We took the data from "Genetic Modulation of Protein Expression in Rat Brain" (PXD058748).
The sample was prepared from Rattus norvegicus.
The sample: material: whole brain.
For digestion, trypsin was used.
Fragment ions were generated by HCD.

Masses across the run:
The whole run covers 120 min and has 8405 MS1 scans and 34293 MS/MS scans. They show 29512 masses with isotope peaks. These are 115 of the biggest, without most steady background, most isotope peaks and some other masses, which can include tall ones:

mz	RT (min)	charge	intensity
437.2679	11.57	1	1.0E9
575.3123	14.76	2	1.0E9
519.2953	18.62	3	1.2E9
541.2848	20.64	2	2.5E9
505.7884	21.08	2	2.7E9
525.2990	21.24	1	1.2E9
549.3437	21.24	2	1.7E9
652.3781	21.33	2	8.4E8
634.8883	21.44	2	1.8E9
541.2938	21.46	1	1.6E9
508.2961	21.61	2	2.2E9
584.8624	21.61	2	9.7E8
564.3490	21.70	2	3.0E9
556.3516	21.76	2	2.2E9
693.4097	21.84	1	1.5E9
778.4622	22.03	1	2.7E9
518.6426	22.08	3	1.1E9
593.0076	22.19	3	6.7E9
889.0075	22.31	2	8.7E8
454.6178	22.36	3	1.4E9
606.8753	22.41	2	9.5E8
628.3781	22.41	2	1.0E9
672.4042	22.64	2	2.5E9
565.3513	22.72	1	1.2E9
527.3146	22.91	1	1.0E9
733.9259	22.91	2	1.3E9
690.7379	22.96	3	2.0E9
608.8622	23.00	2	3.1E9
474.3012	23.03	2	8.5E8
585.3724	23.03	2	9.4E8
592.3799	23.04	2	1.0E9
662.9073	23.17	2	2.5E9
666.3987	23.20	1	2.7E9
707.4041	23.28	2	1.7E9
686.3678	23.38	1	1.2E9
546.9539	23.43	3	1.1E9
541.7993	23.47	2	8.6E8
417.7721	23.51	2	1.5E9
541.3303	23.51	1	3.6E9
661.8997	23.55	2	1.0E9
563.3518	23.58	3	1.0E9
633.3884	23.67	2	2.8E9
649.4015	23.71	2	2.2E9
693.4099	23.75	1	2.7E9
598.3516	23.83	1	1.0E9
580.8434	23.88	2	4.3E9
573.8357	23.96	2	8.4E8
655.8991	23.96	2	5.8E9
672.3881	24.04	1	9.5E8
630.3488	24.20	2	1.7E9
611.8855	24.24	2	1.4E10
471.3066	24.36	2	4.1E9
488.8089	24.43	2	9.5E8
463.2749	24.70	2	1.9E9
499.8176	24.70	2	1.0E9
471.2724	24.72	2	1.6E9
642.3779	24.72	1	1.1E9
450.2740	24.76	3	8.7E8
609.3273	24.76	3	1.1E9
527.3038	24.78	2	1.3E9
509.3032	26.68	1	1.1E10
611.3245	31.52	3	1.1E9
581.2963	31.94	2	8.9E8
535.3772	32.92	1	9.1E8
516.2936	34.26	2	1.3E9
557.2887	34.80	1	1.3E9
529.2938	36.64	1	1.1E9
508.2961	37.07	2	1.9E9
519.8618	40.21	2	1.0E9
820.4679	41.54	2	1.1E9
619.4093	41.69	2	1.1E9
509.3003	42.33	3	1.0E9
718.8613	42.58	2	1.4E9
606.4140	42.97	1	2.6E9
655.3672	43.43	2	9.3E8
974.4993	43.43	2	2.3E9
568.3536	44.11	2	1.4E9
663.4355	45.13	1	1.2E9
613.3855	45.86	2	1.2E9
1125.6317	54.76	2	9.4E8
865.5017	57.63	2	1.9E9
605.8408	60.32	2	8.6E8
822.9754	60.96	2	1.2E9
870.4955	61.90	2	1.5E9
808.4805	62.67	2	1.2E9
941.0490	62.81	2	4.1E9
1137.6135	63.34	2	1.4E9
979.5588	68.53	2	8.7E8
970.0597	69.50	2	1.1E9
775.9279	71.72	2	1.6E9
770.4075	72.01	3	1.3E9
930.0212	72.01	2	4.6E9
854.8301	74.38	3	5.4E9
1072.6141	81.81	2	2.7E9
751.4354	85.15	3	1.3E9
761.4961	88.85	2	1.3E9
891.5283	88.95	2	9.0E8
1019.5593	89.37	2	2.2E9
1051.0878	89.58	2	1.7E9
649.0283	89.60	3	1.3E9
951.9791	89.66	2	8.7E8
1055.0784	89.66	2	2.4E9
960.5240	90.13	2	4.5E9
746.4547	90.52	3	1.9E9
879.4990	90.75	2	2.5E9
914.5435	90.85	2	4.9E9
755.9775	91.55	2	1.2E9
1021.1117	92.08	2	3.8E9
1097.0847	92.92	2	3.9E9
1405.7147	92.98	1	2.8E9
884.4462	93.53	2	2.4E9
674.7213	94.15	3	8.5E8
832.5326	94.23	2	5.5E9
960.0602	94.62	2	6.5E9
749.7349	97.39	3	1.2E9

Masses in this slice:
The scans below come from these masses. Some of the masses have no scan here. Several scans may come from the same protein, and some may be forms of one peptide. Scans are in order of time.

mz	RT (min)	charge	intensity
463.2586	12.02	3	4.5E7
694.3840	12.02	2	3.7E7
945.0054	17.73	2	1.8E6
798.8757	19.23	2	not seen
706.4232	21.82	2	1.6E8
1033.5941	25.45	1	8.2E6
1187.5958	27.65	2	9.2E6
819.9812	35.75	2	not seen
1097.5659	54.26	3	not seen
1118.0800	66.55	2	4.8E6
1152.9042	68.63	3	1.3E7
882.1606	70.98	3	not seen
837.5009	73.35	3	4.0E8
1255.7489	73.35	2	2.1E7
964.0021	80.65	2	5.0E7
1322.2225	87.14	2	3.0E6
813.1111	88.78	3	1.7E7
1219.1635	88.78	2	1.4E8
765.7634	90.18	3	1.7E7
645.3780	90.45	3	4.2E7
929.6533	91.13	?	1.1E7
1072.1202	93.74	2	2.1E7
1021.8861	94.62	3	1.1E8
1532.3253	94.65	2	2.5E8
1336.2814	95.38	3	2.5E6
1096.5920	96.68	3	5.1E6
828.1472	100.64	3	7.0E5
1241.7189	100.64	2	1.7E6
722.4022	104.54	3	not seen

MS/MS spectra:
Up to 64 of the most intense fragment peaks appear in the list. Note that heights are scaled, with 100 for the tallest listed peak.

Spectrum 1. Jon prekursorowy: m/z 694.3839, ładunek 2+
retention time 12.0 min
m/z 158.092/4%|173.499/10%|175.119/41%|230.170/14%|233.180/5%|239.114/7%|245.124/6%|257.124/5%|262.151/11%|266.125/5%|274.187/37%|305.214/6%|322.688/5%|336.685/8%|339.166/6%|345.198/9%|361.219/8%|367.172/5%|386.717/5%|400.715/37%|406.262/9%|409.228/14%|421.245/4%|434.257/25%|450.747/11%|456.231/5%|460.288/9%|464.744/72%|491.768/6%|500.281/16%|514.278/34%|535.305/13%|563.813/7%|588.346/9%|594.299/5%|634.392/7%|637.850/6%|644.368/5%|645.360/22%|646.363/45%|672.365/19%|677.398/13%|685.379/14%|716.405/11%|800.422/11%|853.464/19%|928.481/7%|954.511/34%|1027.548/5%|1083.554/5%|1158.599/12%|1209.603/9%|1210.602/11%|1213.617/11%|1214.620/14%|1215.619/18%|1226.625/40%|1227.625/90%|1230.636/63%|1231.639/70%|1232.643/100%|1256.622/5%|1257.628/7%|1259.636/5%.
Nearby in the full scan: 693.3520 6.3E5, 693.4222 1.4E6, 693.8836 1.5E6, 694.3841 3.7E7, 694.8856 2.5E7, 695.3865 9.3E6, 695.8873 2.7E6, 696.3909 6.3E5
Peak annotations: {"175.119": "y1+ +R", "262.151": "y2+ +S", "361.219": "y3+ +V", "460.288": "y4+ +V", "588.346": "y5+ +Q", "716.405": "y6+ +Q", "853.464": "y7+ +H", "954.511": "y8+ +T", "434.257": "b1+ +(tmtpro)-E", "535.305": "b2+ +T", "672.365": "b3+ +H", "800.422": "b4+ +Q", "400.715": "b4++", "928.481": "b5+ +Q", "464.744": "b5++", "1027.548": "b6+ +V", "514.278": "b6++", "563.813": "b7++ +V", "158.092": "y1-NH3+", "245.124": "y2-NH3+", "456.231": "b5-NH3++", "406.262": "a1+", "644.368": "a3+", "685.379": "parent-H2O++", "367.172": "int THQ", "305.214": "tag ion"}
Suggested sequence: (tmtpro)-ETHQQVVSR
Conf.: almost certain

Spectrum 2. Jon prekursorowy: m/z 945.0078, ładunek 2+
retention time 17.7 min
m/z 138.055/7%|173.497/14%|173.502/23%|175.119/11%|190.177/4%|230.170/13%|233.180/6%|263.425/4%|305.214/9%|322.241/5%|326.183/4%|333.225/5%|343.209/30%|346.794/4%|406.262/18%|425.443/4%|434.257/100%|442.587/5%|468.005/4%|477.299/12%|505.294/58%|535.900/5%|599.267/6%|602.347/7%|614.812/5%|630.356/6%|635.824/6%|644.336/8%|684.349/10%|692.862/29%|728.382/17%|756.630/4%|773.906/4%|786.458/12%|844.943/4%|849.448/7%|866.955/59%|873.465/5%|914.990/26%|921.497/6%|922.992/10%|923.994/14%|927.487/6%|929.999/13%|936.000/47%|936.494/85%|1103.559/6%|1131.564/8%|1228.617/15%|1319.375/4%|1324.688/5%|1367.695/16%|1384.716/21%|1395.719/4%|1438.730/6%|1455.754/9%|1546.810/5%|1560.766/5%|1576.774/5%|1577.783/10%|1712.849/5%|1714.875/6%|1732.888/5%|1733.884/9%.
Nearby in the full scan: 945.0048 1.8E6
Peak annotations: {"175.119": "y1+ +R", "343.209": "y3+ +PA", "786.458": "y7+", "644.336": "y12++", "1384.716": "y13+ +P", "692.862": "y13++", "1455.754": "y14+ +A", "728.382": "y14++", "434.257": "b1+ +(tmtpro)-E", "505.294": "b2+ +A", "602.347": "b3+ +P", "873.465": "b6+ +PSS", "1103.559": "b8+ +TE", "1546.810": "b12+", "773.906": "b12++", "326.183": "y3-NH3+", "635.824": "y12-NH3++", "1367.695": "y13-NH3+", "684.349": "y13-NH3++", "1438.730": "y14-NH3+", "406.262": "a1+", "477.299": "a2+", "936.000": "parent-H2O++", "936.494": "parent-NH3++", "599.267": "int PPSSTE", "305.214": "tag ion"}
Suggested sequence: (tmtpro)-EAPPSSTESSIRPAR
Conf.: almost certain

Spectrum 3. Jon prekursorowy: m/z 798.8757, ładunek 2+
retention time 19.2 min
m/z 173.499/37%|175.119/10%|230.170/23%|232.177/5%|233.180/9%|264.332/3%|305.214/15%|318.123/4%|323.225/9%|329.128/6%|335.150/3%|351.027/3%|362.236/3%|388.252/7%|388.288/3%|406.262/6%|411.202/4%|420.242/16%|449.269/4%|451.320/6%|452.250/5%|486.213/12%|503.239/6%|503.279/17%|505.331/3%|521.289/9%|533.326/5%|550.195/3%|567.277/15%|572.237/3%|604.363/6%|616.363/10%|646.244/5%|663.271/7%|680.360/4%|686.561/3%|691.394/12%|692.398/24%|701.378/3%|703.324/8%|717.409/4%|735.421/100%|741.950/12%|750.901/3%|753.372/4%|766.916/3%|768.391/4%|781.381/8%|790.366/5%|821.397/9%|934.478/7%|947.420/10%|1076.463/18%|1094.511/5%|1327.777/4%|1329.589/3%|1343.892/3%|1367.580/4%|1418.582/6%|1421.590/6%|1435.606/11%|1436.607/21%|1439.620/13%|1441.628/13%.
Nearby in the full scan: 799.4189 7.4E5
Peak annotations: {"175.119": "y1+ +R", "335.150": "y2+ +C(cam)", "503.239": "y4+ +PA", "663.271": "y5+ +C(cam)", "947.420": "y8+ +NGL", "1076.463": "y9+ +E", "406.262": "b1+ +(tmtpro)-T", "521.289": "b2+ +D", "821.397": "b5+ +ENG", "934.478": "b6+ +L", "1094.511": "b7+ +C(cam)", "318.123": "y2-NH3+", "486.213": "y4-NH3+", "646.244": "y5-NH3+", "503.279": "b2-H2O+", "790.366": "parent-NH3++", "329.128": "int C(cam)PA", "305.214": "tag ion"}
Suggested sequence: (tmtpro)-TDENGLC(cam)PAC(cam)R
Conf.: almost certain

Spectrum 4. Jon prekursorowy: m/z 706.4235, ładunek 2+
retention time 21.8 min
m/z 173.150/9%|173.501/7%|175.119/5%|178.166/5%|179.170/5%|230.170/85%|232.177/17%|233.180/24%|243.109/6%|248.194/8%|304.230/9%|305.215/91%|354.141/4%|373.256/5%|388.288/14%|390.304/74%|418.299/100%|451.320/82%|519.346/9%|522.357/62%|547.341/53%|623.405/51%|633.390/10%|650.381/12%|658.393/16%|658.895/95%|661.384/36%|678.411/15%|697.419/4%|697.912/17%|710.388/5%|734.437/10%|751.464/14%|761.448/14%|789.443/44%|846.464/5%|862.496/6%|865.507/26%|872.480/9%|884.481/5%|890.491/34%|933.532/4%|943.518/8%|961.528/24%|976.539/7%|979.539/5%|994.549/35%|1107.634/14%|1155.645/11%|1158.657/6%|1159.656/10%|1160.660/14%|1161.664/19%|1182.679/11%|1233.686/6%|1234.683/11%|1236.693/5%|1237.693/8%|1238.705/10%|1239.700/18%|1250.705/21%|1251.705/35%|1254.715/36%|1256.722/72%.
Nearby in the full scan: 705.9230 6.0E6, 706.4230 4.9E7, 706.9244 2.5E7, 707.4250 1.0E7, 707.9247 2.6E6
Peak annotations: {"451.320": "y1+ +K(tmtpro)", "522.357": "y2+ +A", "623.405": "y3+ +T", "751.464": "y4+ +Q", "865.507": "y5+ +N", "994.549": "y6+ +E", "418.299": "b1+ +(tmtpro)-I", "547.341": "b2+ +E", "661.384": "b3+ +N", "789.443": "b4+ +Q", "890.491": "b5+ +T", "961.528": "b6+ +A", "734.437": "y4-NH3+", "976.539": "y6-H2O+", "872.480": "b5-H2O+", "943.518": "b6-H2O+", "390.304": "a1+", "519.346": "a2+", "633.390": "a3+", "761.448": "a4+", "862.496": "a5+", "933.532": "a6+", "697.419": "parent-H2O++", "697.912": "parent-NH3++", "243.109": "int NQ", "305.215": "tag ion"}
Suggested sequence: (tmtpro)-IENQTAK(tmtpro)
Conf.: almost certain

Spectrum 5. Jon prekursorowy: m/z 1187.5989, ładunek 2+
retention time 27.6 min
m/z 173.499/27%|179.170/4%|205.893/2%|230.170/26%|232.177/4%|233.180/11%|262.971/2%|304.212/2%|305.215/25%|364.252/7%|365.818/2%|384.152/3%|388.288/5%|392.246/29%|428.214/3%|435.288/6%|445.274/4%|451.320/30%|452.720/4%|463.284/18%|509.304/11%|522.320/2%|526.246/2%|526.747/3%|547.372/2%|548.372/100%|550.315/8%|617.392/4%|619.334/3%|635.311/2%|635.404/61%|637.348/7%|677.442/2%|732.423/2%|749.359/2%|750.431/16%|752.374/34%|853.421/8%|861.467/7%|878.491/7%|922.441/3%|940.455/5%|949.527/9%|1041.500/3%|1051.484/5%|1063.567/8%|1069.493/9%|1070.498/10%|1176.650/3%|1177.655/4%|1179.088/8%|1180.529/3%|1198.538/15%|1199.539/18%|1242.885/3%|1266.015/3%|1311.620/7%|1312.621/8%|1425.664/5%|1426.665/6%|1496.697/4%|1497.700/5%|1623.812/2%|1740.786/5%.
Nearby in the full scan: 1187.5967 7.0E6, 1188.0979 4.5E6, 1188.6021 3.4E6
Peak annotations: {"451.320": "y1+ +K(tmtpro)", "548.372": "y2+ +P", "635.404": "y3+ +S", "750.431": "y4+ +D", "878.491": "y5+ +Q", "949.527": "y6+ +A", "1063.567": "y7+ +N", "1176.650": "y8+ +L", "392.246": "b1+ +(tmtpro)-S", "463.284": "b2+ +A", "550.315": "b3+ +S", "637.348": "b4+ +S", "752.374": "b5+ +D", "853.421": "b6+ +T", "940.455": "b7+ +S", "1069.493": "b8+ +E", "1198.538": "b9+ +E", "1311.620": "b10+ +L", "1425.664": "b11+ +N", "1496.697": "b12+ +A", "617.392": "y3-H2O+", "732.423": "y4-H2O+", "861.467": "y5-NH3+", "445.274": "b2-H2O+", "619.334": "b4-H2O+", "922.441": "b7-H2O+", "1051.484": "b8-H2O+", "1180.529": "b9-H2O+", "364.252": "a1+", "435.288": "a2+", "522.320": "a3+", "1041.500": "a8+", "1179.088": "parent-NH3++", "428.214": "int ELNA", "305.215": "tag ion", "1070.498": "b8+ isotope", "1177.655": "y8+ isotope", "1199.539": "b9+ isotope", "1312.621": "b10+ isotope", "1426.665": "b11+ isotope", "1497.700": "b12+ isotope"}
Suggested sequence: (tmtpro)-SASSDTSEELNAQDSPK(tmtpro)
Conf.: almost certain

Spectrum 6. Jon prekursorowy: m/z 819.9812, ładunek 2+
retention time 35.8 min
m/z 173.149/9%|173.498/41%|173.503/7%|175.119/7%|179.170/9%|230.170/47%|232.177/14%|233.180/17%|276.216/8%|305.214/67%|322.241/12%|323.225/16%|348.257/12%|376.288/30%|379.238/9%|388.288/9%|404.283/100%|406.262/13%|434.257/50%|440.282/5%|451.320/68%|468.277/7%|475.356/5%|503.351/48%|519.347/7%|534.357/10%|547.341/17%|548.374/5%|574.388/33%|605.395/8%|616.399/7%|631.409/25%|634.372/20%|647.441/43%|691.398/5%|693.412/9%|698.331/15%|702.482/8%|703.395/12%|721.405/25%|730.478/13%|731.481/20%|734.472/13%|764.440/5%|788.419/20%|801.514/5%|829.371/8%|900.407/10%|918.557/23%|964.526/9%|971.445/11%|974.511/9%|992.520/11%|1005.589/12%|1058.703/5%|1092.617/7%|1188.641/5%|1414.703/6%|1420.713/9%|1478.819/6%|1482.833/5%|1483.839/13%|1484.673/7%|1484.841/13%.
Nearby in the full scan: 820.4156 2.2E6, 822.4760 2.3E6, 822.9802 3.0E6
Peak annotations: {"451.320": "y1+ +K(tmtpro)", "647.441": "y3+ +PV", "734.472": "y4+ +S", "918.557": "y6+ +PS", "1005.589": "y7+ +S", "1092.617": "y8+ +S", "434.257": "b1+ +(tmtpro)-E", "547.341": "b2+ +I", "634.372": "b3+ +S", "721.405": "b4+ +S", "992.520": "b7+ +PSS", "1188.641": "b9+ +PV", "703.395": "b4-H2O+", "974.511": "b7-H2O+", "406.262": "a1+", "519.347": "a2+", "693.412": "a4+", "964.526": "a7+", "305.214": "tag ion"}
Suggested sequence: (tmtpro)-EISSPSSPVK(tmtpro)
Conf.: almost certain
Probably mixed in: (tmtpro)-YDDMAAAM(ox)K(tmtpro), 2+, precursor 820.42. Ions: b3+ 698.331, b4+ 829.371, b5+ 900.407, b6+ 971.445

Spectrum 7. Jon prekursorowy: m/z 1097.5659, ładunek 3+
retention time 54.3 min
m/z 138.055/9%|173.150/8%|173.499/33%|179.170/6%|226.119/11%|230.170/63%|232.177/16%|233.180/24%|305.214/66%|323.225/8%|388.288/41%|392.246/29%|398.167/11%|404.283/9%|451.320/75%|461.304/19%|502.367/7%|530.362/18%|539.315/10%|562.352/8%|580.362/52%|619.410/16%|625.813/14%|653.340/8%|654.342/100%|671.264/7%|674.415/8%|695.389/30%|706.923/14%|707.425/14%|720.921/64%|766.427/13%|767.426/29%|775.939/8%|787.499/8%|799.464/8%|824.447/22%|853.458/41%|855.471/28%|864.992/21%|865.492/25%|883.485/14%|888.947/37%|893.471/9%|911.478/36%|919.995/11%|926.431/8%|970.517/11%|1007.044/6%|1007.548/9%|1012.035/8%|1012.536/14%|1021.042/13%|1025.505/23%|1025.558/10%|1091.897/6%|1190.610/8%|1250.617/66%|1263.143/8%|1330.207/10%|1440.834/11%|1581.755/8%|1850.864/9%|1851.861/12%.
Peak annotations: {"451.320": "y1+ +K(tmtpro)", "580.362": "y2+ +E", "695.389": "y3+ +D", "766.427": "y4+ +A", "853.458": "y5+ +S", "1025.505": "y7+ +GD", "1250.617": "y9+ +PQ", "625.813": "y9++", "1581.755": "y12+ +ETT", "1850.864": "y15+ +PGD", "1190.610": "y17++ +PK(tmtpro)", "392.246": "b1+ +(tmtpro)-S", "539.315": "b2+ +F", "654.342": "b3+ +D", "767.426": "b4+ +L", "824.447": "b5+ +G", "911.478": "b6+ +S", "1440.834": "b8+ +PK(tmtpro)", "720.921": "b8++", "855.471": "b11++ +PGD", "919.995": "b12++ +E", "970.517": "b13++ +T", "1021.042": "b14++ +T", "1263.143": "b19++", "562.352": "y2-H2O+", "893.471": "b6-H2O+", "1012.035": "b14-H2O++", "1012.536": "b14-NH3++", "883.485": "a6+", "1091.897": "parent-NH3+++", "226.119": "int PQ", "398.167": "int PQGD", "502.367": "int PK(tmtpro)-CO", "530.362": "int PK(tmtpro)", "674.415": "int GSPK(tmtpro)", "799.464": "int PK(tmtpro)PGD", "305.214": "tag ion", "1851.861": "y15+ isotope"}
Suggested sequence: (tmtpro)-SFDLGSPK(tmtpro)PGDETTPQGDSADEK(tmtpro)
Conf.: almost certain

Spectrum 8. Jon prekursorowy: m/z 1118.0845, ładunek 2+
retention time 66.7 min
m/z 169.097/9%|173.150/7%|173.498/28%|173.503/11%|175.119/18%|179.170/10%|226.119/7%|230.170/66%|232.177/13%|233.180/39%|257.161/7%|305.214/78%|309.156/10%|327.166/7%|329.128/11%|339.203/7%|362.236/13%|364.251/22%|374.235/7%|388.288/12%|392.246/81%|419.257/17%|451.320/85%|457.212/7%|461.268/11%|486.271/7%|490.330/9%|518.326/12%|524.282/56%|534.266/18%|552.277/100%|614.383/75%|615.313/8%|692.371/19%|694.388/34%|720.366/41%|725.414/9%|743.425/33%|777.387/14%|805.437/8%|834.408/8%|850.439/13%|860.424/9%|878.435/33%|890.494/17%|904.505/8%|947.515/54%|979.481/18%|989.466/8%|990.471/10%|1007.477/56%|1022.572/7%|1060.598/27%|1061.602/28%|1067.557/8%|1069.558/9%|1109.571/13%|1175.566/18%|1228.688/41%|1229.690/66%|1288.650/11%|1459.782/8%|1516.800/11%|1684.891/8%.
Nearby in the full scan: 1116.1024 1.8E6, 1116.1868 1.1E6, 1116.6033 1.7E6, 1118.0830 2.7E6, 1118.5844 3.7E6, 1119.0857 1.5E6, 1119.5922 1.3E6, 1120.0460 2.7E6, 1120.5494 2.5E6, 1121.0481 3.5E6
Peak annotations: {"451.320": "y1+ +K(tmtpro)", "614.383": "y2+ +Y", "743.425": "y3+ +E", "890.494": "y4+ +F", "947.515": "y5+ +G", "1060.598": "y6+ +L", "1228.688": "y8+ +PA", "392.246": "b1+ +(tmtpro)-S", "552.277": "b2+ +C(cam)", "720.366": "b4+ +PA", "777.387": "b5+ +G", "878.435": "b6+ +T", "1007.477": "b7+ +E", "1175.566": "b9+ +PA", "1288.650": "b10+ +L", "725.414": "y3-H2O+", "534.266": "b2-H2O+", "860.424": "b6-H2O+", "989.466": "b7-H2O+", "364.251": "a1+", "524.282": "a2+", "692.371": "a4+", "850.439": "a6+", "979.481": "a7+", "1109.571": "parent-NH3++", "169.097": "int PA", "226.119": "int PAG", "327.166": "int PAGT", "329.128": "int C(cam)PA", "339.203": "int PALG", "486.271": "int PALGF", "615.313": "int PALGFE", "305.214": "tag ion", "1061.602": "y6+ isotope"}
Suggested sequence: (tmtpro)-SC(cam)PAGTEPALGFEYK(tmtpro)
Conf.: almost certain
Probably mixed in: (tmtpro)-GGVSAEVYTEEDAVSYVR, 2+, precursor 1118.06. Ions: y1+ 175.119, b2+ 419.257, b3+ 518.326, y6+ 694.388, b6+ 805.437, b7+ 904.505

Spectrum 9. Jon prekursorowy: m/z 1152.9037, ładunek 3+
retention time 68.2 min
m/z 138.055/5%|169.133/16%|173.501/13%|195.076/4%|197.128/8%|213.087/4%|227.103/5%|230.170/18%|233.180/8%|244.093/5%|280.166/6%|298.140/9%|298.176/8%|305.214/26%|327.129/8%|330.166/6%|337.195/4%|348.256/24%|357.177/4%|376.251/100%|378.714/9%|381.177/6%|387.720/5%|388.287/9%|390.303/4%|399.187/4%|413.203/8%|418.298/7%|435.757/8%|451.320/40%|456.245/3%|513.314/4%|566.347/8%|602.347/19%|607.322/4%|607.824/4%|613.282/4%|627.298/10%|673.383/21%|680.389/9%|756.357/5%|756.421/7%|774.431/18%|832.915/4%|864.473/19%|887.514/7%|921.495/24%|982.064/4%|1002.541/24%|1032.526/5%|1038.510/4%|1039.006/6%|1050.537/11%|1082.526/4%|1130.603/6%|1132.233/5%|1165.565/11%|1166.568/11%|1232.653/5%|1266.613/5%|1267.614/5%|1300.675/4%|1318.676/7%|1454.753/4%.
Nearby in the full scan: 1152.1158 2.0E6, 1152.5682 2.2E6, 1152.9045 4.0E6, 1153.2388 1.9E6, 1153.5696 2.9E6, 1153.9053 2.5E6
Peak annotations: {"451.320": "y1+ +K(tmtpro)", "566.347": "y2+ +D", "680.389": "y3+ +N", "864.473": "y5+ +PS", "921.495": "y6+ +G", "1050.537": "y7+ +E", "1165.565": "y8+ +D", "1266.613": "y9+ +T", "376.251": "b1+ +(tmtpro)-A", "602.347": "b3+ +PE", "673.383": "b4+ +A", "774.431": "b5+ +T", "887.514": "b6+ +L", "1002.541": "b7+ +D", "1130.603": "b8+ +Q", "1318.676": "b10+ +TS", "1032.526": "y7-H2O+", "756.421": "b5-H2O+", "1300.675": "b10-H2O+", "348.256": "a1+", "169.133": "int PV-CO", "197.128": "int PV", "227.103": "int PE", "244.093": "int DQ", "280.166": "int PVT-H2O", "298.140": "int PEA", "298.176": "int PVT", "330.166": "int TLD", "357.177": "int LDQ", "399.187": "int PEAT", "413.203": "int PVTD", "613.282": "int PVTDAE", "627.298": "int PEATLD", "305.214": "tag ion", "1166.568": "y8+ isotope", "1267.614": "y9+ isotope"}
Suggested sequence: (tmtpro)-APEATLDQTSPVTDAEM(ox)LTDEGPSNDK(tmtpro)
Conf.: almost certain

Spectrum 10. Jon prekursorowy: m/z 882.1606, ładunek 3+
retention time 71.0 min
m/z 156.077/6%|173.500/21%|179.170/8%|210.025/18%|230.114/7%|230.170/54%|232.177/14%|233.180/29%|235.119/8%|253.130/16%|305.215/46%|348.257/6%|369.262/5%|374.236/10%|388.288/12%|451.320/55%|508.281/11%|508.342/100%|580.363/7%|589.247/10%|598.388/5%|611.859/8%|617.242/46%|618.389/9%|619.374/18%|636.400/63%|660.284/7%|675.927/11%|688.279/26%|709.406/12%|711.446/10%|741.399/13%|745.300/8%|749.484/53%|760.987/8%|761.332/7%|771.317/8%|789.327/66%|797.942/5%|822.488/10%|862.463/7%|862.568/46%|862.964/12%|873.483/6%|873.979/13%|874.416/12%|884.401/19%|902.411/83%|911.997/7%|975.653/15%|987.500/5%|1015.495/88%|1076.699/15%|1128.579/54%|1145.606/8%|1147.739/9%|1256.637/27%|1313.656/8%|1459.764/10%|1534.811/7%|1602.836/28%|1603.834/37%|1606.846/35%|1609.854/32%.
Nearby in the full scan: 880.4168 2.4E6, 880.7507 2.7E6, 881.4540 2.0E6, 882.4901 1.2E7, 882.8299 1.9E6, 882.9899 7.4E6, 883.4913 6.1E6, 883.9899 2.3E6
Peak annotations: {"451.320": "y1+ +K(tmtpro)", "580.363": "y2+ +E", "709.406": "y3+ +E", "822.488": "y4+ +I", "369.262": "b1++ +(tmtpro)-K(tmtpro)", "611.859": "b5++", "741.399": "b8++ +SGD", "797.942": "b9++ +L", "862.463": "b10++ +E", "911.997": "b11++ +V", "305.215": "tag ion", "862.964": "b10++ isotope"}
Suggested sequence: (tmtpro)-K(tmtpro)LPC(cam)DSGDLEVIEEK(tmtpro)
Conf.: highly likely

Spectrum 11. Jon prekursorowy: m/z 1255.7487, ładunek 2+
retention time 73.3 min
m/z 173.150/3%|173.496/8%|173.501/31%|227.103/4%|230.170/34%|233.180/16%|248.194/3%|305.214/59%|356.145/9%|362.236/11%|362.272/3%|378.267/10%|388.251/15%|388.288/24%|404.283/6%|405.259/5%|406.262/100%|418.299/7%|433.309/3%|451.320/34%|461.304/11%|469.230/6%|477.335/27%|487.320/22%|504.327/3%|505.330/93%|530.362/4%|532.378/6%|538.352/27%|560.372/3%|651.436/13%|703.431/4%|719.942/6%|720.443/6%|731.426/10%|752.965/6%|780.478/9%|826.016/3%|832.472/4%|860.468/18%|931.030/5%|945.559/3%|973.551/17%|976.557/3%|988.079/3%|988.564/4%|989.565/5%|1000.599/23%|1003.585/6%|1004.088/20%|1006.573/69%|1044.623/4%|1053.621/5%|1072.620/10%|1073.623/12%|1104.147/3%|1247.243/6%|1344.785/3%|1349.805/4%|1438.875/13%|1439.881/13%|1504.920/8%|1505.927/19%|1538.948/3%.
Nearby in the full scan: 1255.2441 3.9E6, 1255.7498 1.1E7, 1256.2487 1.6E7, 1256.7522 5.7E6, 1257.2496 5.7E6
Peak annotations: {"451.320": "y1+ +K(tmtpro)", "538.352": "y2+ +S", "651.436": "y3+ +L", "780.478": "y4+ +E", "1006.573": "y6+ +PE", "1438.875": "y7+ +K(tmtpro)", "719.942": "y7++", "826.016": "y9++ +LV", "1003.585": "y12++ +PEE", "406.262": "b1+ +(tmtpro)-T", "505.330": "b2+ +V", "731.426": "b4+ +PE", "860.468": "b5+ +E", "973.551": "b6+ +L", "1072.620": "b7+ +V", "1504.920": "b8+ +K(tmtpro)", "752.965": "b8++", "433.309": "y1-H2O+", "988.564": "y6-H2O+", "487.320": "b2-H2O+", "378.267": "a1+", "477.335": "a2+", "703.431": "a4+", "832.472": "a5+", "945.559": "a6+", "1044.623": "a7+", "1247.243": "parent-NH3++", "227.103": "int PE", "356.145": "int PEE", "469.230": "int PEEL", "530.362": "int K(tmtpro)P", "532.378": "int VK(tmtpro)", "1000.599": "int PEELVK(tmtpro)", "305.214": "tag ion", "720.443": "y7++ isotope", "1073.623": "b7+ isotope", "1439.881": "y7+ isotope"}
Suggested sequence: (tmtpro)-TVPEELVK(tmtpro)PEELSK(tmtpro)
Conf.: almost certain

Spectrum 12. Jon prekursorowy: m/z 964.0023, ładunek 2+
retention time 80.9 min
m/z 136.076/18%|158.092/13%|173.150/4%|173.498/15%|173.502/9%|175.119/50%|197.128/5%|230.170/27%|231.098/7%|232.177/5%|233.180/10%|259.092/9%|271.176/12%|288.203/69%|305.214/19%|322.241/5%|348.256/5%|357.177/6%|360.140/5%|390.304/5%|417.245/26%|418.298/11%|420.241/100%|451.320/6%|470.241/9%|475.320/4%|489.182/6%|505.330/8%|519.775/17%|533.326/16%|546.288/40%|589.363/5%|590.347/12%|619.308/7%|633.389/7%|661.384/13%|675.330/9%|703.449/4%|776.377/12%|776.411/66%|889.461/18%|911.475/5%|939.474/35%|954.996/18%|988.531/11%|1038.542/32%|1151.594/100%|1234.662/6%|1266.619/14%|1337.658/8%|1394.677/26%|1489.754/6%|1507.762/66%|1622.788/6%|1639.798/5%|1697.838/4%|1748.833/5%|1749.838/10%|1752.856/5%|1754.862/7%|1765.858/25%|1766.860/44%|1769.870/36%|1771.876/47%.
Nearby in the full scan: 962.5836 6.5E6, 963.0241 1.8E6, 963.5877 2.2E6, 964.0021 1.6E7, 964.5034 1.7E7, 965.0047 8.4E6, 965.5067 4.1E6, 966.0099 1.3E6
Peak annotations: {"175.119": "y1+ +R", "288.203": "y2+ +L", "417.245": "y3+ +E", "546.288": "y4+ +E", "675.330": "y5+ +E", "776.377": "y6+ +T", "889.461": "y7+ +L", "988.531": "y8+ +V", "1151.594": "y9+ +Y", "1266.619": "y10+ +D", "1337.658": "y11+ +A", "1394.677": "y12+ +G", "1507.762": "y13+ +L", "420.241": "b1+ +(tmtpro)-D", "533.326": "b2+ +L", "590.347": "b3+ +G", "661.384": "b4+ +A", "776.411": "b5+ +D", "939.474": "b6+ +Y", "1038.542": "b7+ +V", "1639.798": "b12+", "158.092": "y1-NH3+", "271.176": "y2-NH3+", "1489.754": "y13-H2O+", "1234.662": "b9-H2O+", "505.330": "a2+", "633.389": "a4+", "911.475": "a6+", "954.996": "parent-H2O++", "231.098": "int TE", "259.092": "int EE", "357.177": "int LGAD", "360.140": "int TEE", "489.182": "int TEEE", "136.076": "imm(Y)", "305.214": "tag ion"}
Suggested sequence: (tmtpro)-DLGADYVLTEEELR
Conf.: almost certain

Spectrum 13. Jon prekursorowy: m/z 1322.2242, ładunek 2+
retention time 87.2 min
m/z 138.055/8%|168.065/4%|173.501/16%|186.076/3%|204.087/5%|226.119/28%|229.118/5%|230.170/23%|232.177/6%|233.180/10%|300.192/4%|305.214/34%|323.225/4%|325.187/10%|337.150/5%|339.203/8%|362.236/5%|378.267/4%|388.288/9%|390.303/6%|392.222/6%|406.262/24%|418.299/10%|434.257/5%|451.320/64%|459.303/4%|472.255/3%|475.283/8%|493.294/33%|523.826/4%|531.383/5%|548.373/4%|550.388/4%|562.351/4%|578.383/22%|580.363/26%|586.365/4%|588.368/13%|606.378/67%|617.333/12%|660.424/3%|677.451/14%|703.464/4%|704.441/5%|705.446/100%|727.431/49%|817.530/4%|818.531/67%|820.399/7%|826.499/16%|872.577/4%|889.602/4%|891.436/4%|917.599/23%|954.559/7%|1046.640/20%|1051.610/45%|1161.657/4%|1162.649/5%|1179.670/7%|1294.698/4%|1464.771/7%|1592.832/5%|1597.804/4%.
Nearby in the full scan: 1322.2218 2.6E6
Peak annotations: {"451.320": "y1+ +K(tmtpro)", "580.363": "y2+ +E", "727.431": "y3+ +F", "826.499": "y4+ +V", "954.559": "y5+ +Q", "1051.610": "y6+ +P", "1179.670": "y7+ +Q", "1294.698": "y8+ +D", "1597.804": "y11+ +STD", "406.262": "b1+ +(tmtpro)-T", "493.294": "b2+ +S", "606.378": "b3+ +L", "705.446": "b4+ +V", "818.531": "b5+ +I", "917.599": "b6+ +V", "1046.640": "b7+ +E", "1464.771": "b11+", "1592.832": "b12+ +Q", "562.351": "y2-H2O+", "1161.657": "y7-H2O+", "1162.649": "y7-NH3+", "475.283": "b2-H2O+", "588.368": "b3-H2O+", "378.267": "a1+", "578.383": "a3+", "677.451": "a4+", "889.602": "a6+", "226.119": "int QP", "229.118": "int VE", "300.192": "int SLV", "325.187": "int PQV", "472.255": "int PQVF", "305.214": "tag ion"}
Suggested sequence: (tmtpro)-TSLVIVESTDDQPQVFEK(tmtpro)
Conf.: almost certain

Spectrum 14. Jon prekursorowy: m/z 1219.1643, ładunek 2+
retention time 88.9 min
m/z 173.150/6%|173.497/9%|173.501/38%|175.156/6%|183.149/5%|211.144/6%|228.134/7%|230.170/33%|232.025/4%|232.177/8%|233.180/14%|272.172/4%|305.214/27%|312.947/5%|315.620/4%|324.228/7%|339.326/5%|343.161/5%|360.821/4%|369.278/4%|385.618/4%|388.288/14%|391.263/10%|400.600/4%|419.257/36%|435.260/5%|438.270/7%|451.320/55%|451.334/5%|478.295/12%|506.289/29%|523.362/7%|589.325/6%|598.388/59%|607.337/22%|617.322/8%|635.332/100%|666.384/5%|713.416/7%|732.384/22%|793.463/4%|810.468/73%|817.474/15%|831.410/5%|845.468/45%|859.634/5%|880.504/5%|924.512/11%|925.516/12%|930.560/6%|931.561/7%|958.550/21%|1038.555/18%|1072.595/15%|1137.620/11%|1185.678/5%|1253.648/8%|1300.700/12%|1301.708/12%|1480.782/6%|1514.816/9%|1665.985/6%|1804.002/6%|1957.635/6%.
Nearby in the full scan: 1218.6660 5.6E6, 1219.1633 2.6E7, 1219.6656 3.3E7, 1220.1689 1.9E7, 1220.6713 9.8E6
Peak annotations: {"451.320": "y1+ +K(tmtpro)", "598.388": "y2+ +F", "713.416": "y3+ +D", "810.468": "y4+ +P", "924.512": "y5+ +N", "1038.555": "y6+ +N", "1137.620": "y7+ +V", "419.257": "b1+ +(tmtpro)-N", "506.289": "b2+ +S", "635.332": "b3+ +E", "732.384": "b4+ +P", "845.468": "b5+ +L", "958.550": "b6+ +I", "1072.595": "b7+ +N", "1185.678": "b8+ +L", "1300.700": "b9+ +D", "617.322": "b3-H2O+", "391.263": "a1+", "478.295": "a2+", "607.337": "a3+", "817.474": "a5+", "930.560": "a6+", "183.149": "int PL-CO", "211.144": "int PL", "228.134": "int IN", "324.228": "int PLI", "343.161": "int NLD", "438.270": "int PLIN", "666.384": "int PLINLD", "305.214": "tag ion", "925.516": "y5+ isotope", "931.561": "a6+ isotope", "1301.708": "b9+ isotope"}
Suggested sequence: (tmtpro)-NSEPLINLDVNNPDFK(tmtpro)
Conf.: almost certain

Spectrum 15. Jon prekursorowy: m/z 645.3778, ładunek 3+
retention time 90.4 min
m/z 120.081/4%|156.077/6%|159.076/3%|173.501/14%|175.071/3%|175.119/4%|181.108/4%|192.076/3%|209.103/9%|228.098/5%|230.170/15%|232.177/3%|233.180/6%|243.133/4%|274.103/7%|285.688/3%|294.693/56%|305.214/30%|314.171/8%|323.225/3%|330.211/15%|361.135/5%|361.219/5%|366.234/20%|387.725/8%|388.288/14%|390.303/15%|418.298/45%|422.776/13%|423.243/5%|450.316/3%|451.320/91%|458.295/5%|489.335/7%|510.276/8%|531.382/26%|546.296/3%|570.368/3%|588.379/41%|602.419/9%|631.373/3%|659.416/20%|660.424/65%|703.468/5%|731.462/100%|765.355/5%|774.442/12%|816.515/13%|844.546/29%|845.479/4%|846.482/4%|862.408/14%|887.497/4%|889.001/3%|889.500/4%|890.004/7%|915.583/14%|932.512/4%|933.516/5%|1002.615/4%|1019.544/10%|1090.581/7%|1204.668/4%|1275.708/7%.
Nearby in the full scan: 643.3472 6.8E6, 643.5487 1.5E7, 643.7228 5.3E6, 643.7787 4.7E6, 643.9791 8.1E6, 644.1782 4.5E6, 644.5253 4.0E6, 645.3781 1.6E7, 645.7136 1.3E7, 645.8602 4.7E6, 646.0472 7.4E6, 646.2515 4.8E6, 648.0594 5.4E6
Peak annotations: {"451.320": "y1+ +K(tmtpro)", "588.379": "y2+ +H", "294.693": "y2++", "659.416": "y3+ +A", "330.211": "y3++", "774.442": "y4+ +D", "387.725": "y4++", "845.479": "y5+ +A", "423.243": "y5++", "932.512": "y6+ +S", "1019.544": "y7+ +S", "510.276": "y7++", "1090.581": "y8+ +A", "418.298": "b1+ +(tmtpro)-I", "531.382": "b2+ +L", "660.424": "b3+ +E", "731.462": "b4+ +A", "844.546": "b5+ +L", "915.583": "b6+ +A", "1002.615": "b7+ +S", "1275.708": "b10+ +SAD", "570.368": "y2-H2O+", "390.303": "a1+", "703.468": "a4+", "159.076": "int AS", "175.071": "int SS", "181.108": "int AH-CO", "209.103": "int AH", "243.133": "int LE", "274.103": "int SAD", "314.171": "int LEA", "361.135": "int SSAD", "305.214": "tag ion", "846.482": "y5+ isotope", "933.516": "y6+ isotope"}
Suggested sequence: (tmtpro)-ILEALASSADAHK(tmtpro)
Conf.: almost certain

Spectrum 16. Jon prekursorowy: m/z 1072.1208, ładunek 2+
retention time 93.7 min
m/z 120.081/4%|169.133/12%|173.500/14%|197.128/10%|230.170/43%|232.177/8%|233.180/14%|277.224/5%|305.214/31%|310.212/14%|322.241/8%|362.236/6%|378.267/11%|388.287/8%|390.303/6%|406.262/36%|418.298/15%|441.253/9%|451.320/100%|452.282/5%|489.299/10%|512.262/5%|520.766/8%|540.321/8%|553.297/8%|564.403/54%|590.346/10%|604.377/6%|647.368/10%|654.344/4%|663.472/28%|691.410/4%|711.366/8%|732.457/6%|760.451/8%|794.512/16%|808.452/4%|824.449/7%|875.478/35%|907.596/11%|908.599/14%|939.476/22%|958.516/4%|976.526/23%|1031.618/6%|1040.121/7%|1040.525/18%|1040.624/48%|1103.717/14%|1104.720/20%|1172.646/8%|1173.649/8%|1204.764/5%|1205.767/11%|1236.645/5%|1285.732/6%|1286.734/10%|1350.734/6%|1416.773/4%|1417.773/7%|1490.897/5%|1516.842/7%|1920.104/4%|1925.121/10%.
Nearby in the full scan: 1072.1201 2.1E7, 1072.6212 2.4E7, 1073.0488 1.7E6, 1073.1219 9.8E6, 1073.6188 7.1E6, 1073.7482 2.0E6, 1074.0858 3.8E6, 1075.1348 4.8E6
Peak annotations: {"451.320": "y1+ +K(tmtpro)", "564.403": "y2+ +I", "663.472": "y3+ +V", "794.512": "y4+ +M", "907.596": "y5+ +L", "1103.717": "y7+ +PV", "1204.764": "y8+ +T", "406.262": "b1+ +(tmtpro)-T", "553.297": "b2+ +M(ox)", "654.344": "b3+ +T", "711.366": "b4+ +G", "824.449": "b5+ +L", "939.476": "b6+ +D", "1040.525": "b7+ +T", "1236.645": "b9+ +PV", "489.299": "b2-CH4SO+", "590.346": "b3-CH4SO+", "647.368": "b4-CH4SO+", "760.451": "b5-CH4SO+", "875.478": "b6-CH4SO+", "976.526": "b7-CH4SO+", "1172.646": "b9-CH4SO+", "1285.732": "b10-CH4SO+", "1416.773": "b11-CH4SO+", "378.267": "a1+", "1040.121": "parent-CH4SO++", "310.212": "int PVL", "441.253": "int PVLM", "540.321": "int PVLMV", "305.214": "tag ion", "1173.649": "b9-CH4SO+ isotope"}
Suggested sequence: (tmtpro)-TM(ox)TGLDTPVLMVIK(tmtpro)
Conf.: almost certain

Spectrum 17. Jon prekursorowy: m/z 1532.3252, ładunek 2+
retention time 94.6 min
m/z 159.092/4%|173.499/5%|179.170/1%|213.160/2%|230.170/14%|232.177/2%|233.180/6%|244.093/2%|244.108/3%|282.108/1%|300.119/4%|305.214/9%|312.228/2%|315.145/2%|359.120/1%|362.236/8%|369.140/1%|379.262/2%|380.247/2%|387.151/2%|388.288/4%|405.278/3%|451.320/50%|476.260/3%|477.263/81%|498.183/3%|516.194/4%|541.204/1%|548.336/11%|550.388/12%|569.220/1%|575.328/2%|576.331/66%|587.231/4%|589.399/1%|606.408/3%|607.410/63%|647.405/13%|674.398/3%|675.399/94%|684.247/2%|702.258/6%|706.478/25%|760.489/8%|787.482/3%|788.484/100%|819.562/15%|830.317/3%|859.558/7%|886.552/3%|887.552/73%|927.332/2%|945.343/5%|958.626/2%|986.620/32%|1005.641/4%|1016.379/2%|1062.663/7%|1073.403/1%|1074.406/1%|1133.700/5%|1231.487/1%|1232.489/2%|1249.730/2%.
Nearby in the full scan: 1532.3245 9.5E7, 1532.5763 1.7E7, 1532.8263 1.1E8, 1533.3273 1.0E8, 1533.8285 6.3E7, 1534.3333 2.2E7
Peak annotations: {"451.320": "y1+ +K(tmtpro)", "550.388": "y2+ +V", "607.410": "y3+ +G", "706.478": "y4+ +V", "819.562": "y5+ +L", "1005.641": "y6+ +W", "1062.663": "y7+ +G", "1133.700": "y8+ +A", "362.236": "b1+ +(tmtpro)-G", "477.263": "b2+ +D", "576.331": "b3+ +V", "675.399": "b4+ +V", "788.484": "b5+ +L", "887.552": "b6+ +V", "986.620": "b7+ +V", "589.399": "y3-H2O+", "548.336": "a3+", "647.405": "a4+", "760.489": "a5+", "859.558": "a6+", "958.626": "a7+", "213.160": "int VL", "244.093": "int DQ", "244.108": "int GW", "282.108": "int PSD-H2O", "300.119": "int PSD", "312.228": "int VVL", "315.145": "int AGW", "359.120": "int DQD", "387.151": "int PSDS", "516.194": "int PSDSE", "587.231": "int PSDSEA", "159.092": "imm(W)", "305.214": "tag ion"}
Suggested sequence: (tmtpro)-GDVVLVVPSDSEADQDAGWLVGVK(tmtpro)
Conf.: almost certain

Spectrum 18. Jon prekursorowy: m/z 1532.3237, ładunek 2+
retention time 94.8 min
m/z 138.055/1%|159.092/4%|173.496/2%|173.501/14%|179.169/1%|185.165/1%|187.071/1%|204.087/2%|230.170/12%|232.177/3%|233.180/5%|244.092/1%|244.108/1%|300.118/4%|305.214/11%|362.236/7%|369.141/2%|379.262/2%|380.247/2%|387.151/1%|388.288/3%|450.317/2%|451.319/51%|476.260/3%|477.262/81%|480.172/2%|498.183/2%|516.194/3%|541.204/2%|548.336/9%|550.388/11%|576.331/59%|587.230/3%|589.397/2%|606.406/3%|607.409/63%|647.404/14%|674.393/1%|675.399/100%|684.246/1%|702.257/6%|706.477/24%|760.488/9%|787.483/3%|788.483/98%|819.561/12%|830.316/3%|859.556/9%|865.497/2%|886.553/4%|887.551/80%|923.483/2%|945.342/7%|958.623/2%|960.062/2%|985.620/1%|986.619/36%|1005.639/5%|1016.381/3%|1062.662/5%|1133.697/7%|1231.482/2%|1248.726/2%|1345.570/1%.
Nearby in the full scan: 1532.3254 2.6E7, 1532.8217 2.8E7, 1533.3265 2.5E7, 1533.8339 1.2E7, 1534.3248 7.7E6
The same precursor as scan 17 and at about the same time. The peaks in common include scan 17's y1+, y2+, y3+, y4+, y5+, y6+, y7+ and y8+.
Peak annotations: {"451.319": "y1+ +K(tmtpro)", "550.388": "y2+ +V", "607.409": "y3+ +G", "706.477": "y4+ +V", "819.561": "y5+ +L", "1005.639": "y6+ +W", "1062.662": "y7+ +G", "1133.697": "y8+ +A", "1248.726": "y9+ +D", "362.236": "b1+ +(tmtpro)-G", "477.262": "b2+ +D", "576.331": "b3+ +V", "675.399": "b4+ +V", "788.483": "b5+ +L", "887.551": "b6+ +V", "986.619": "b7+ +V", "589.397": "y3-H2O+", "548.336": "a3+", "647.404": "a4+", "760.488": "a5+", "859.556": "a6+", "958.623": "a7+", "187.071": "int AD", "244.092": "int DQ", "244.108": "int GW", "300.118": "int PSD", "387.151": "int PSDS", "516.194": "int PSDSE", "587.230": "int PSDSEA", "159.092": "imm(W)", "305.214": "tag ion"}
Suggested sequence: (tmtpro)-GDVVLVVPSDSEADQDAGWLVGVK(tmtpro)
Conf.: almost certain

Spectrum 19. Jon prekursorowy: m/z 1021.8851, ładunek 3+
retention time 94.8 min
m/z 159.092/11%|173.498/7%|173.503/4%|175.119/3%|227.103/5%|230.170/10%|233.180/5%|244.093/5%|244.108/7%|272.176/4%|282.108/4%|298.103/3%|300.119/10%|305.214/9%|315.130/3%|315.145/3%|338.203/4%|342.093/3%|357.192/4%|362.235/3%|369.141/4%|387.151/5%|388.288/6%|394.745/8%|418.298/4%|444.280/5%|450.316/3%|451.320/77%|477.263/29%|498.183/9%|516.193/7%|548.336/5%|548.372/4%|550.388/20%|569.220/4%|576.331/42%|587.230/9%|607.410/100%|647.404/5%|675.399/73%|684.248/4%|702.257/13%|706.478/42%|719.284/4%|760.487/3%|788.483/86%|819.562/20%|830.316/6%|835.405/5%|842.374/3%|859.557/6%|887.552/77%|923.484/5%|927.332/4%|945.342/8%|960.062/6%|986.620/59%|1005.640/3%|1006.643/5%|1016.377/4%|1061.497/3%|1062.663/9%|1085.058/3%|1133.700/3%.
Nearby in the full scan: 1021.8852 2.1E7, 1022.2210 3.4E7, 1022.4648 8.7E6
The same neutral mass as scan 18, in a different charge state and at about the same time. The peaks in common include that scan's y1+, y2+, y3+, y4+, y5+, y6+, y7+ and y8+.
Peak annotations: {"451.320": "y1+ +K(tmtpro)", "550.388": "y2+ +V", "607.410": "y3+ +G", "706.478": "y4+ +V", "819.562": "y5+ +L", "1005.640": "y6+ +W", "1062.663": "y7+ +G", "1133.700": "y8+ +A", "362.235": "b1+ +(tmtpro)-G", "477.263": "b2+ +D", "576.331": "b3+ +V", "675.399": "b4+ +V", "788.483": "b5+ +L", "887.552": "b6+ +V", "986.620": "b7+ +V", "548.336": "a3+", "647.404": "a4+", "760.487": "a5+", "859.557": "a6+", "244.093": "int DQ", "244.108": "int GW", "282.108": "int PSD-H2O", "300.119": "int PSD", "315.130": "int ADQ", "315.145": "int AGW", "357.192": "int GWL", "387.151": "int PSDS", "516.193": "int PSDSE", "587.230": "int PSDSEA", "159.092": "imm(W)", "305.214": "tag ion"}
Suggested sequence: (tmtpro)-GDVVLVVPSDSEADQDAGWLVGVK(tmtpro)
Conf.: almost certain

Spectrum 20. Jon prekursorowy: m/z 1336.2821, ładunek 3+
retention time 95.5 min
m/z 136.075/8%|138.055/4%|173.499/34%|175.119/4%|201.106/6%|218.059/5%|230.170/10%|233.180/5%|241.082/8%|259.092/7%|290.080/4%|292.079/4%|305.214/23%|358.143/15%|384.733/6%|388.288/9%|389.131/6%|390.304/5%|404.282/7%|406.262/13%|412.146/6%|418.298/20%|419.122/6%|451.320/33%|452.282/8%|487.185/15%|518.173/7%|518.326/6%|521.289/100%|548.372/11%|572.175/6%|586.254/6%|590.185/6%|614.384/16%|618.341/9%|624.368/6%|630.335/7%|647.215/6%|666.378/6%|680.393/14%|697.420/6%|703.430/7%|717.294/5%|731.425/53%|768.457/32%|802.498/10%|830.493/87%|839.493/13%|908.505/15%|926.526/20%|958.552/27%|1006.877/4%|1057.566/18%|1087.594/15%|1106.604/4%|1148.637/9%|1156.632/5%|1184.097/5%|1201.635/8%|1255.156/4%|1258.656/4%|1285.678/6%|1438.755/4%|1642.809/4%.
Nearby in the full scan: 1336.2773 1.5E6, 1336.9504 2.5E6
Peak annotations: {"451.320": "y1+ +K(tmtpro)", "614.384": "y2+ +Y", "406.262": "b1+ +(tmtpro)-T", "521.289": "b2+ +D", "618.341": "b3+ +P", "731.425": "b4+ +L", "830.493": "b5+ +V", "958.552": "b6+ +Q", "1087.594": "b7+ +E", "1201.635": "b8+ +N", "1258.656": "b9+ +G", "1057.566": "y7-CH4SO+", "1156.632": "y8-CH4SO+", "1285.678": "y9-CH4SO+", "1642.809": "y12-CH4SO+", "703.430": "a4+", "802.498": "a5+", "218.059": "int GC(cam)", "241.082": "int EE-H2O", "259.092": "int EE", "290.080": "int C(cam)E", "292.079": "int MC(cam)", "358.143": "int PME", "389.131": "int MC(cam)P", "419.122": "int C(cam)EE", "487.185": "int PMEE", "518.173": "int C(cam)PME", "586.254": "int PMEEV", "136.075": "imm(Y)", "305.214": "tag ion"}
Suggested sequence: (tmtpro)-TDPLVQENGC(cam)EEYGIMC(cam)PMEEVM(ox)SAAMYK(tmtpro)
Conf.: less likely
Close rivals: (tmtpro)-TDPLVQENGC(cam)EEYGIMC(cam)PMEEVMSAAM(ox)YK(tmtpro) - less likely; (tmtpro)-TDPLVQENGC(cam)EEYGIMC(cam)PM(ox)EEVMSAAMYK(tmtpro) - less likely; (tmtpro)-TDPLVQENGC(cam)EEYGIM(ox)C(cam)PMEEVMSAAMYK(tmtpro) - less likely
Too few site-determining ions to place the modification firmly.

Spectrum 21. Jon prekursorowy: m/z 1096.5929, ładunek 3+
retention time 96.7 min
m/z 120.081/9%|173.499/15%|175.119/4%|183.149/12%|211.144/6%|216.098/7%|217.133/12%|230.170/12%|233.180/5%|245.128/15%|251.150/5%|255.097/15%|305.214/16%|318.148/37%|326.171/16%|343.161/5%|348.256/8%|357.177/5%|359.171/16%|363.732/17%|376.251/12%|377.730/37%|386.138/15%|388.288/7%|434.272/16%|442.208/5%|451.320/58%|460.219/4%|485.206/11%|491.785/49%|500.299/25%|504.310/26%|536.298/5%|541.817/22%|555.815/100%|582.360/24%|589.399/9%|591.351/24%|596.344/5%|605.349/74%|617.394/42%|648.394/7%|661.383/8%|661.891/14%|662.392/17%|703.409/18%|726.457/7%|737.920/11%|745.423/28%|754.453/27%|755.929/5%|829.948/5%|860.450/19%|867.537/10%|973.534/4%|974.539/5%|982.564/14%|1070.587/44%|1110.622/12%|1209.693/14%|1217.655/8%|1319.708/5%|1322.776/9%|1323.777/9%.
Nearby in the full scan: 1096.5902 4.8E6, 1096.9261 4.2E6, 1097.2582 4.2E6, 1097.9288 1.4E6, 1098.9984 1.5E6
Peak annotations: {"451.320": "y1+ +K(tmtpro)", "582.360": "y2+ +M", "745.423": "y3+ +Y", "860.450": "y4+ +D", "973.534": "y5+ +L", "1070.587": "y6+ +P", "1217.655": "y7+ +F", "376.251": "b1+ +(tmtpro)-A", "504.310": "b2+ +Q", "617.394": "b3+ +I", "754.453": "b4+ +H", "377.730": "b4++", "867.537": "b5+ +L", "434.272": "b5++", "982.564": "b6+ +D", "491.785": "b6++", "1110.622": "b7+ +Q", "555.815": "b7++", "1209.693": "b8+ +V", "605.349": "b8++", "1322.776": "b9+ +I", "661.891": "b9++", "755.929": "b11++ +TS", "596.344": "b8-H2O++", "703.409": "b10-H2O++", "348.256": "a1+", "589.399": "a3+", "726.457": "a4+", "183.149": "int PL-CO", "211.144": "int PL", "216.098": "int NT", "217.133": "int PF-CO", "245.128": "int PF", "251.150": "int IH", "326.171": "int PLD", "343.161": "int DQV", "357.177": "int LDQ", "359.171": "int PFN", "460.219": "int PFNT", "120.081": "imm(F)", "305.214": "tag ion", "662.392": "b9++ isotope", "974.539": "y5+ isotope", "1323.777": "b9+ isotope"}
Suggested sequence: (tmtpro)-AQIHLDQVITSPFNTTFPLDYMK(tmtpro)
Conf.: almost certain

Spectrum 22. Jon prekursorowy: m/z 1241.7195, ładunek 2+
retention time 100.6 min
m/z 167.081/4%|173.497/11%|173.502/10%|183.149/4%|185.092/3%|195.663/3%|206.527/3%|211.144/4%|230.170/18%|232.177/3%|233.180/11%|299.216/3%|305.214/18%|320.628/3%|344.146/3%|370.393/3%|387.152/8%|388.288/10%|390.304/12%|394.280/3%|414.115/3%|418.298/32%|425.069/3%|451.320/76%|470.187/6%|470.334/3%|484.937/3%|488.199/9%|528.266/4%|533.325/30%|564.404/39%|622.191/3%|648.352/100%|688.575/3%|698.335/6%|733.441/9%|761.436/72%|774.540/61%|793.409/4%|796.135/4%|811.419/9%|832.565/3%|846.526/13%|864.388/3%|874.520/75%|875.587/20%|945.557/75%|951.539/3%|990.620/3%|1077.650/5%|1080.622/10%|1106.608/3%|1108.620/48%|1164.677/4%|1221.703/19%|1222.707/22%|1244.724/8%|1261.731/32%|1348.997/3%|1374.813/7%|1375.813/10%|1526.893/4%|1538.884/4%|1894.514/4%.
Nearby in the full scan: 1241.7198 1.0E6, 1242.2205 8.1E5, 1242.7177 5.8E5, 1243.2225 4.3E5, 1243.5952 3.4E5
Peak annotations: {"451.320": "y1+ +K(tmtpro)", "564.404": "y2+ +L", "774.540": "y4+ +PL", "875.587": "y5+ +T", "990.620": "y6+ +D", "1077.650": "y7+ +S", "1164.677": "y8+ +S", "1261.731": "y9+ +P", "1374.813": "y10+ +L", "418.298": "b1+ +(tmtpro)-L", "533.325": "b2+ +D", "648.352": "b3+ +D", "761.436": "b4+ +L", "874.520": "b5+ +L", "945.557": "b6+ +A", "1108.620": "b7+ +Y", "1221.703": "b8+ +L", "390.304": "a1+", "733.441": "a4+", "846.526": "a5+", "1080.622": "a7+", "167.081": "int PS-H2O", "183.149": "int LP-CO", "185.092": "int PS", "211.144": "int LP", "344.146": "int DDL", "387.152": "int PSSD", "488.199": "int PSSDT", "305.214": "tag ion", "1222.707": "b8+ isotope", "1375.813": "y10+ isotope"}
Suggested sequence: (tmtpro)-LDDLLAYLPSSDTPLLK(tmtpro)
Conf.: almost certain

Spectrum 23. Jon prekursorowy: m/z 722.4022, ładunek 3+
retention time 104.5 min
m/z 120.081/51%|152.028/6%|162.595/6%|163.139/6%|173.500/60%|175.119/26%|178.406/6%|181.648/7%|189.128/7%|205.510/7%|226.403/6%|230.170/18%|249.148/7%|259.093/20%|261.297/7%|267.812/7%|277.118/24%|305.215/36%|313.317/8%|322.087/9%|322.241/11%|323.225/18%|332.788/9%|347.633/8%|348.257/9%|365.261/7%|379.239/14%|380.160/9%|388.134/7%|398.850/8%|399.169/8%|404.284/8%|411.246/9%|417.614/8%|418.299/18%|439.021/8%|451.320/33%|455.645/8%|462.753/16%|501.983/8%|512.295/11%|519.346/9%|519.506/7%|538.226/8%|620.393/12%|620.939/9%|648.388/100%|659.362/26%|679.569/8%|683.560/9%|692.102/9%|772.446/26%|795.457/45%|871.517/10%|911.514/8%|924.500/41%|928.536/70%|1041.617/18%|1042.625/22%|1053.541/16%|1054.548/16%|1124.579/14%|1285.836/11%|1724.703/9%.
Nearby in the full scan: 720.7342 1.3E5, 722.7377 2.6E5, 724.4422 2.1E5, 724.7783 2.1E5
Peak annotations: {"175.119": "y1+ +R", "411.246": "y3+ +HV", "512.295": "y4+ +T", "659.362": "y5+ +F", "772.446": "y6+ +I", "871.517": "y7+ +V", "928.536": "y8+ +G", "1041.617": "y9+ +I", "418.299": "b1+ +(tmtpro)-L", "519.346": "b2+ +T", "648.388": "b3+ +E", "795.457": "b4+ +F", "924.500": "b5+ +E", "1053.541": "b6+ +E", "1124.579": "b7+ +A", "911.514": "y8-NH3+", "620.393": "a3+", "259.093": "int EE", "277.118": "int EF", "120.081": "imm(F)", "305.215": "tag ion", "1042.625": "y9+ isotope", "1054.548": "b6+ isotope"}
Suggested sequence: (tmtpro)-LTEFEEAIGVIFTHVR
Conf.: almost certain

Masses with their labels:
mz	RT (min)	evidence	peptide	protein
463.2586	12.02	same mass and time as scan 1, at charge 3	(tmtpro)-ETHQQVVSR	Nherf1
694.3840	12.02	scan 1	(tmtpro)-ETHQQVVSR	Nherf1
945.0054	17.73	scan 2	(tmtpro)-EAPPSSTESSIRPAR	Oxr1
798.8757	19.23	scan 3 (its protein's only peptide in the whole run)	(tmtpro)-TDENGLC(cam)PAC(cam)R	Cnot4 (rests on one peptide)
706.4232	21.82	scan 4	(tmtpro)-IENQTAK(tmtpro)	Ank2
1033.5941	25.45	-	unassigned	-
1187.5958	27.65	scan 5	(tmtpro)-SASSDTSEELNAQDSPK(tmtpro)	Nherf1
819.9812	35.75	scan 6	(tmtpro)-EISSPSSPVK(tmtpro)	Ank2
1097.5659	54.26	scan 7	(tmtpro)-SFDLGSPK(tmtpro)PGDETTPQGDSADEK(tmtpro)	Kalrn
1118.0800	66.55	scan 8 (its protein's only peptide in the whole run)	(tmtpro)-SC(cam)PAGTEPALGFEYK(tmtpro)	Elapor2 (rests on one peptide)
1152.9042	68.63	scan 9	(tmtpro)-APEATLDQTSPVTDAEM(ox)LTDEGPSNDK(tmtpro)	Fam169a
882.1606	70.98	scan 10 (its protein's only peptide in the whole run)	(tmtpro)-K(tmtpro)LPC(cam)DSGDLEVIEEK(tmtpro)	Nemf (rests on one peptide)
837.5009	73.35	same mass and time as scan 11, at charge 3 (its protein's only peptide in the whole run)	(tmtpro)-TVPEELVK(tmtpro)PEELSK(tmtpro)	Prpf19 (rests on one peptide)
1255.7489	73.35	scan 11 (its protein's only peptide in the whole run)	(tmtpro)-TVPEELVK(tmtpro)PEELSK(tmtpro)	Prpf19 (rests on one peptide)
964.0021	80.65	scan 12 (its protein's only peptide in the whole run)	(tmtpro)-DLGADYVLTEEELR	Mecr (rests on one peptide)
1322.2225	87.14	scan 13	(tmtpro)-TSLVIVESTDDQPQVFEK(tmtpro)	Ank2
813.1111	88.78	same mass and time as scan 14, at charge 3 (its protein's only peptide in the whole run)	(tmtpro)-NSEPLINLDVNNPDFK(tmtpro)	Rtraf (rests on one peptide)
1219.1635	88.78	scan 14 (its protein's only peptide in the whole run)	(tmtpro)-NSEPLINLDVNNPDFK(tmtpro)	Rtraf (rests on one peptide)
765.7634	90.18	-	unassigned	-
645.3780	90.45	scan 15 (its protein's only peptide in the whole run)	(tmtpro)-ILEALASSADAHK(tmtpro)	Lnpep (rests on one peptide)
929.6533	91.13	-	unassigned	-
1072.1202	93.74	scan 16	(tmtpro)-TM(ox)TGLDTPVLMVIK(tmtpro)	Oxr1
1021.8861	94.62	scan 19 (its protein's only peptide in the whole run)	(tmtpro)-GDVVLVVPSDSEADQDAGWLVGVK(tmtpro)	Amph (rests on one peptide)
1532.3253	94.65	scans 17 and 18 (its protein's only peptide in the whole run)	(tmtpro)-GDVVLVVPSDSEADQDAGWLVGVK(tmtpro)	Amph (rests on one peptide)
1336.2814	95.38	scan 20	(tmtpro)-TDPLVQENGC(cam)EEYGIMC(cam)PMEEVM(ox)SAAMYK(tmtpro) (site uncertain)	Oxr1
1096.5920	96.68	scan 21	(tmtpro)-AQIHLDQVITSPFNTTFPLDYMK(tmtpro)	Ank2
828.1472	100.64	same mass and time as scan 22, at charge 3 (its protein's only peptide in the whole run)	(tmtpro)-LDDLLAYLPSSDTPLLK(tmtpro)	Cog1 (rests on one peptide)
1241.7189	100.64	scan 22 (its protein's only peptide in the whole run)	(tmtpro)-LDDLLAYLPSSDTPLLK(tmtpro)	Cog1 (rests on one peptide)
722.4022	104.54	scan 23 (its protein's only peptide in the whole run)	(tmtpro)-LTEFEEAIGVIFTHVR	Drosha (rests on one peptide)

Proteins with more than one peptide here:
- Scans 1 and 5: 2 peptides of Na(+)/H(+) exchange regulatory cofactor NHE-RF1 (Nherf1, Q9JJ19). These scans cover residues 70-78 and 285-301 of its 356 residues.
- Scans 2, 16 and 20: 3 peptides of Oxidation resistance protein 1 (Oxr1, Q4V8B0). These scans cover residues 177-191, 240-268 and 720-733 of its 839 residues.
- Scans 4, 6, 13 and 21: 4 peptides of Ankyrin 2 (Ank2, A0A0G2KAS9). These scans cover residues 2053-2059, 2179-2201, 2875-2884 and 3839-3856 of its 4013 residues.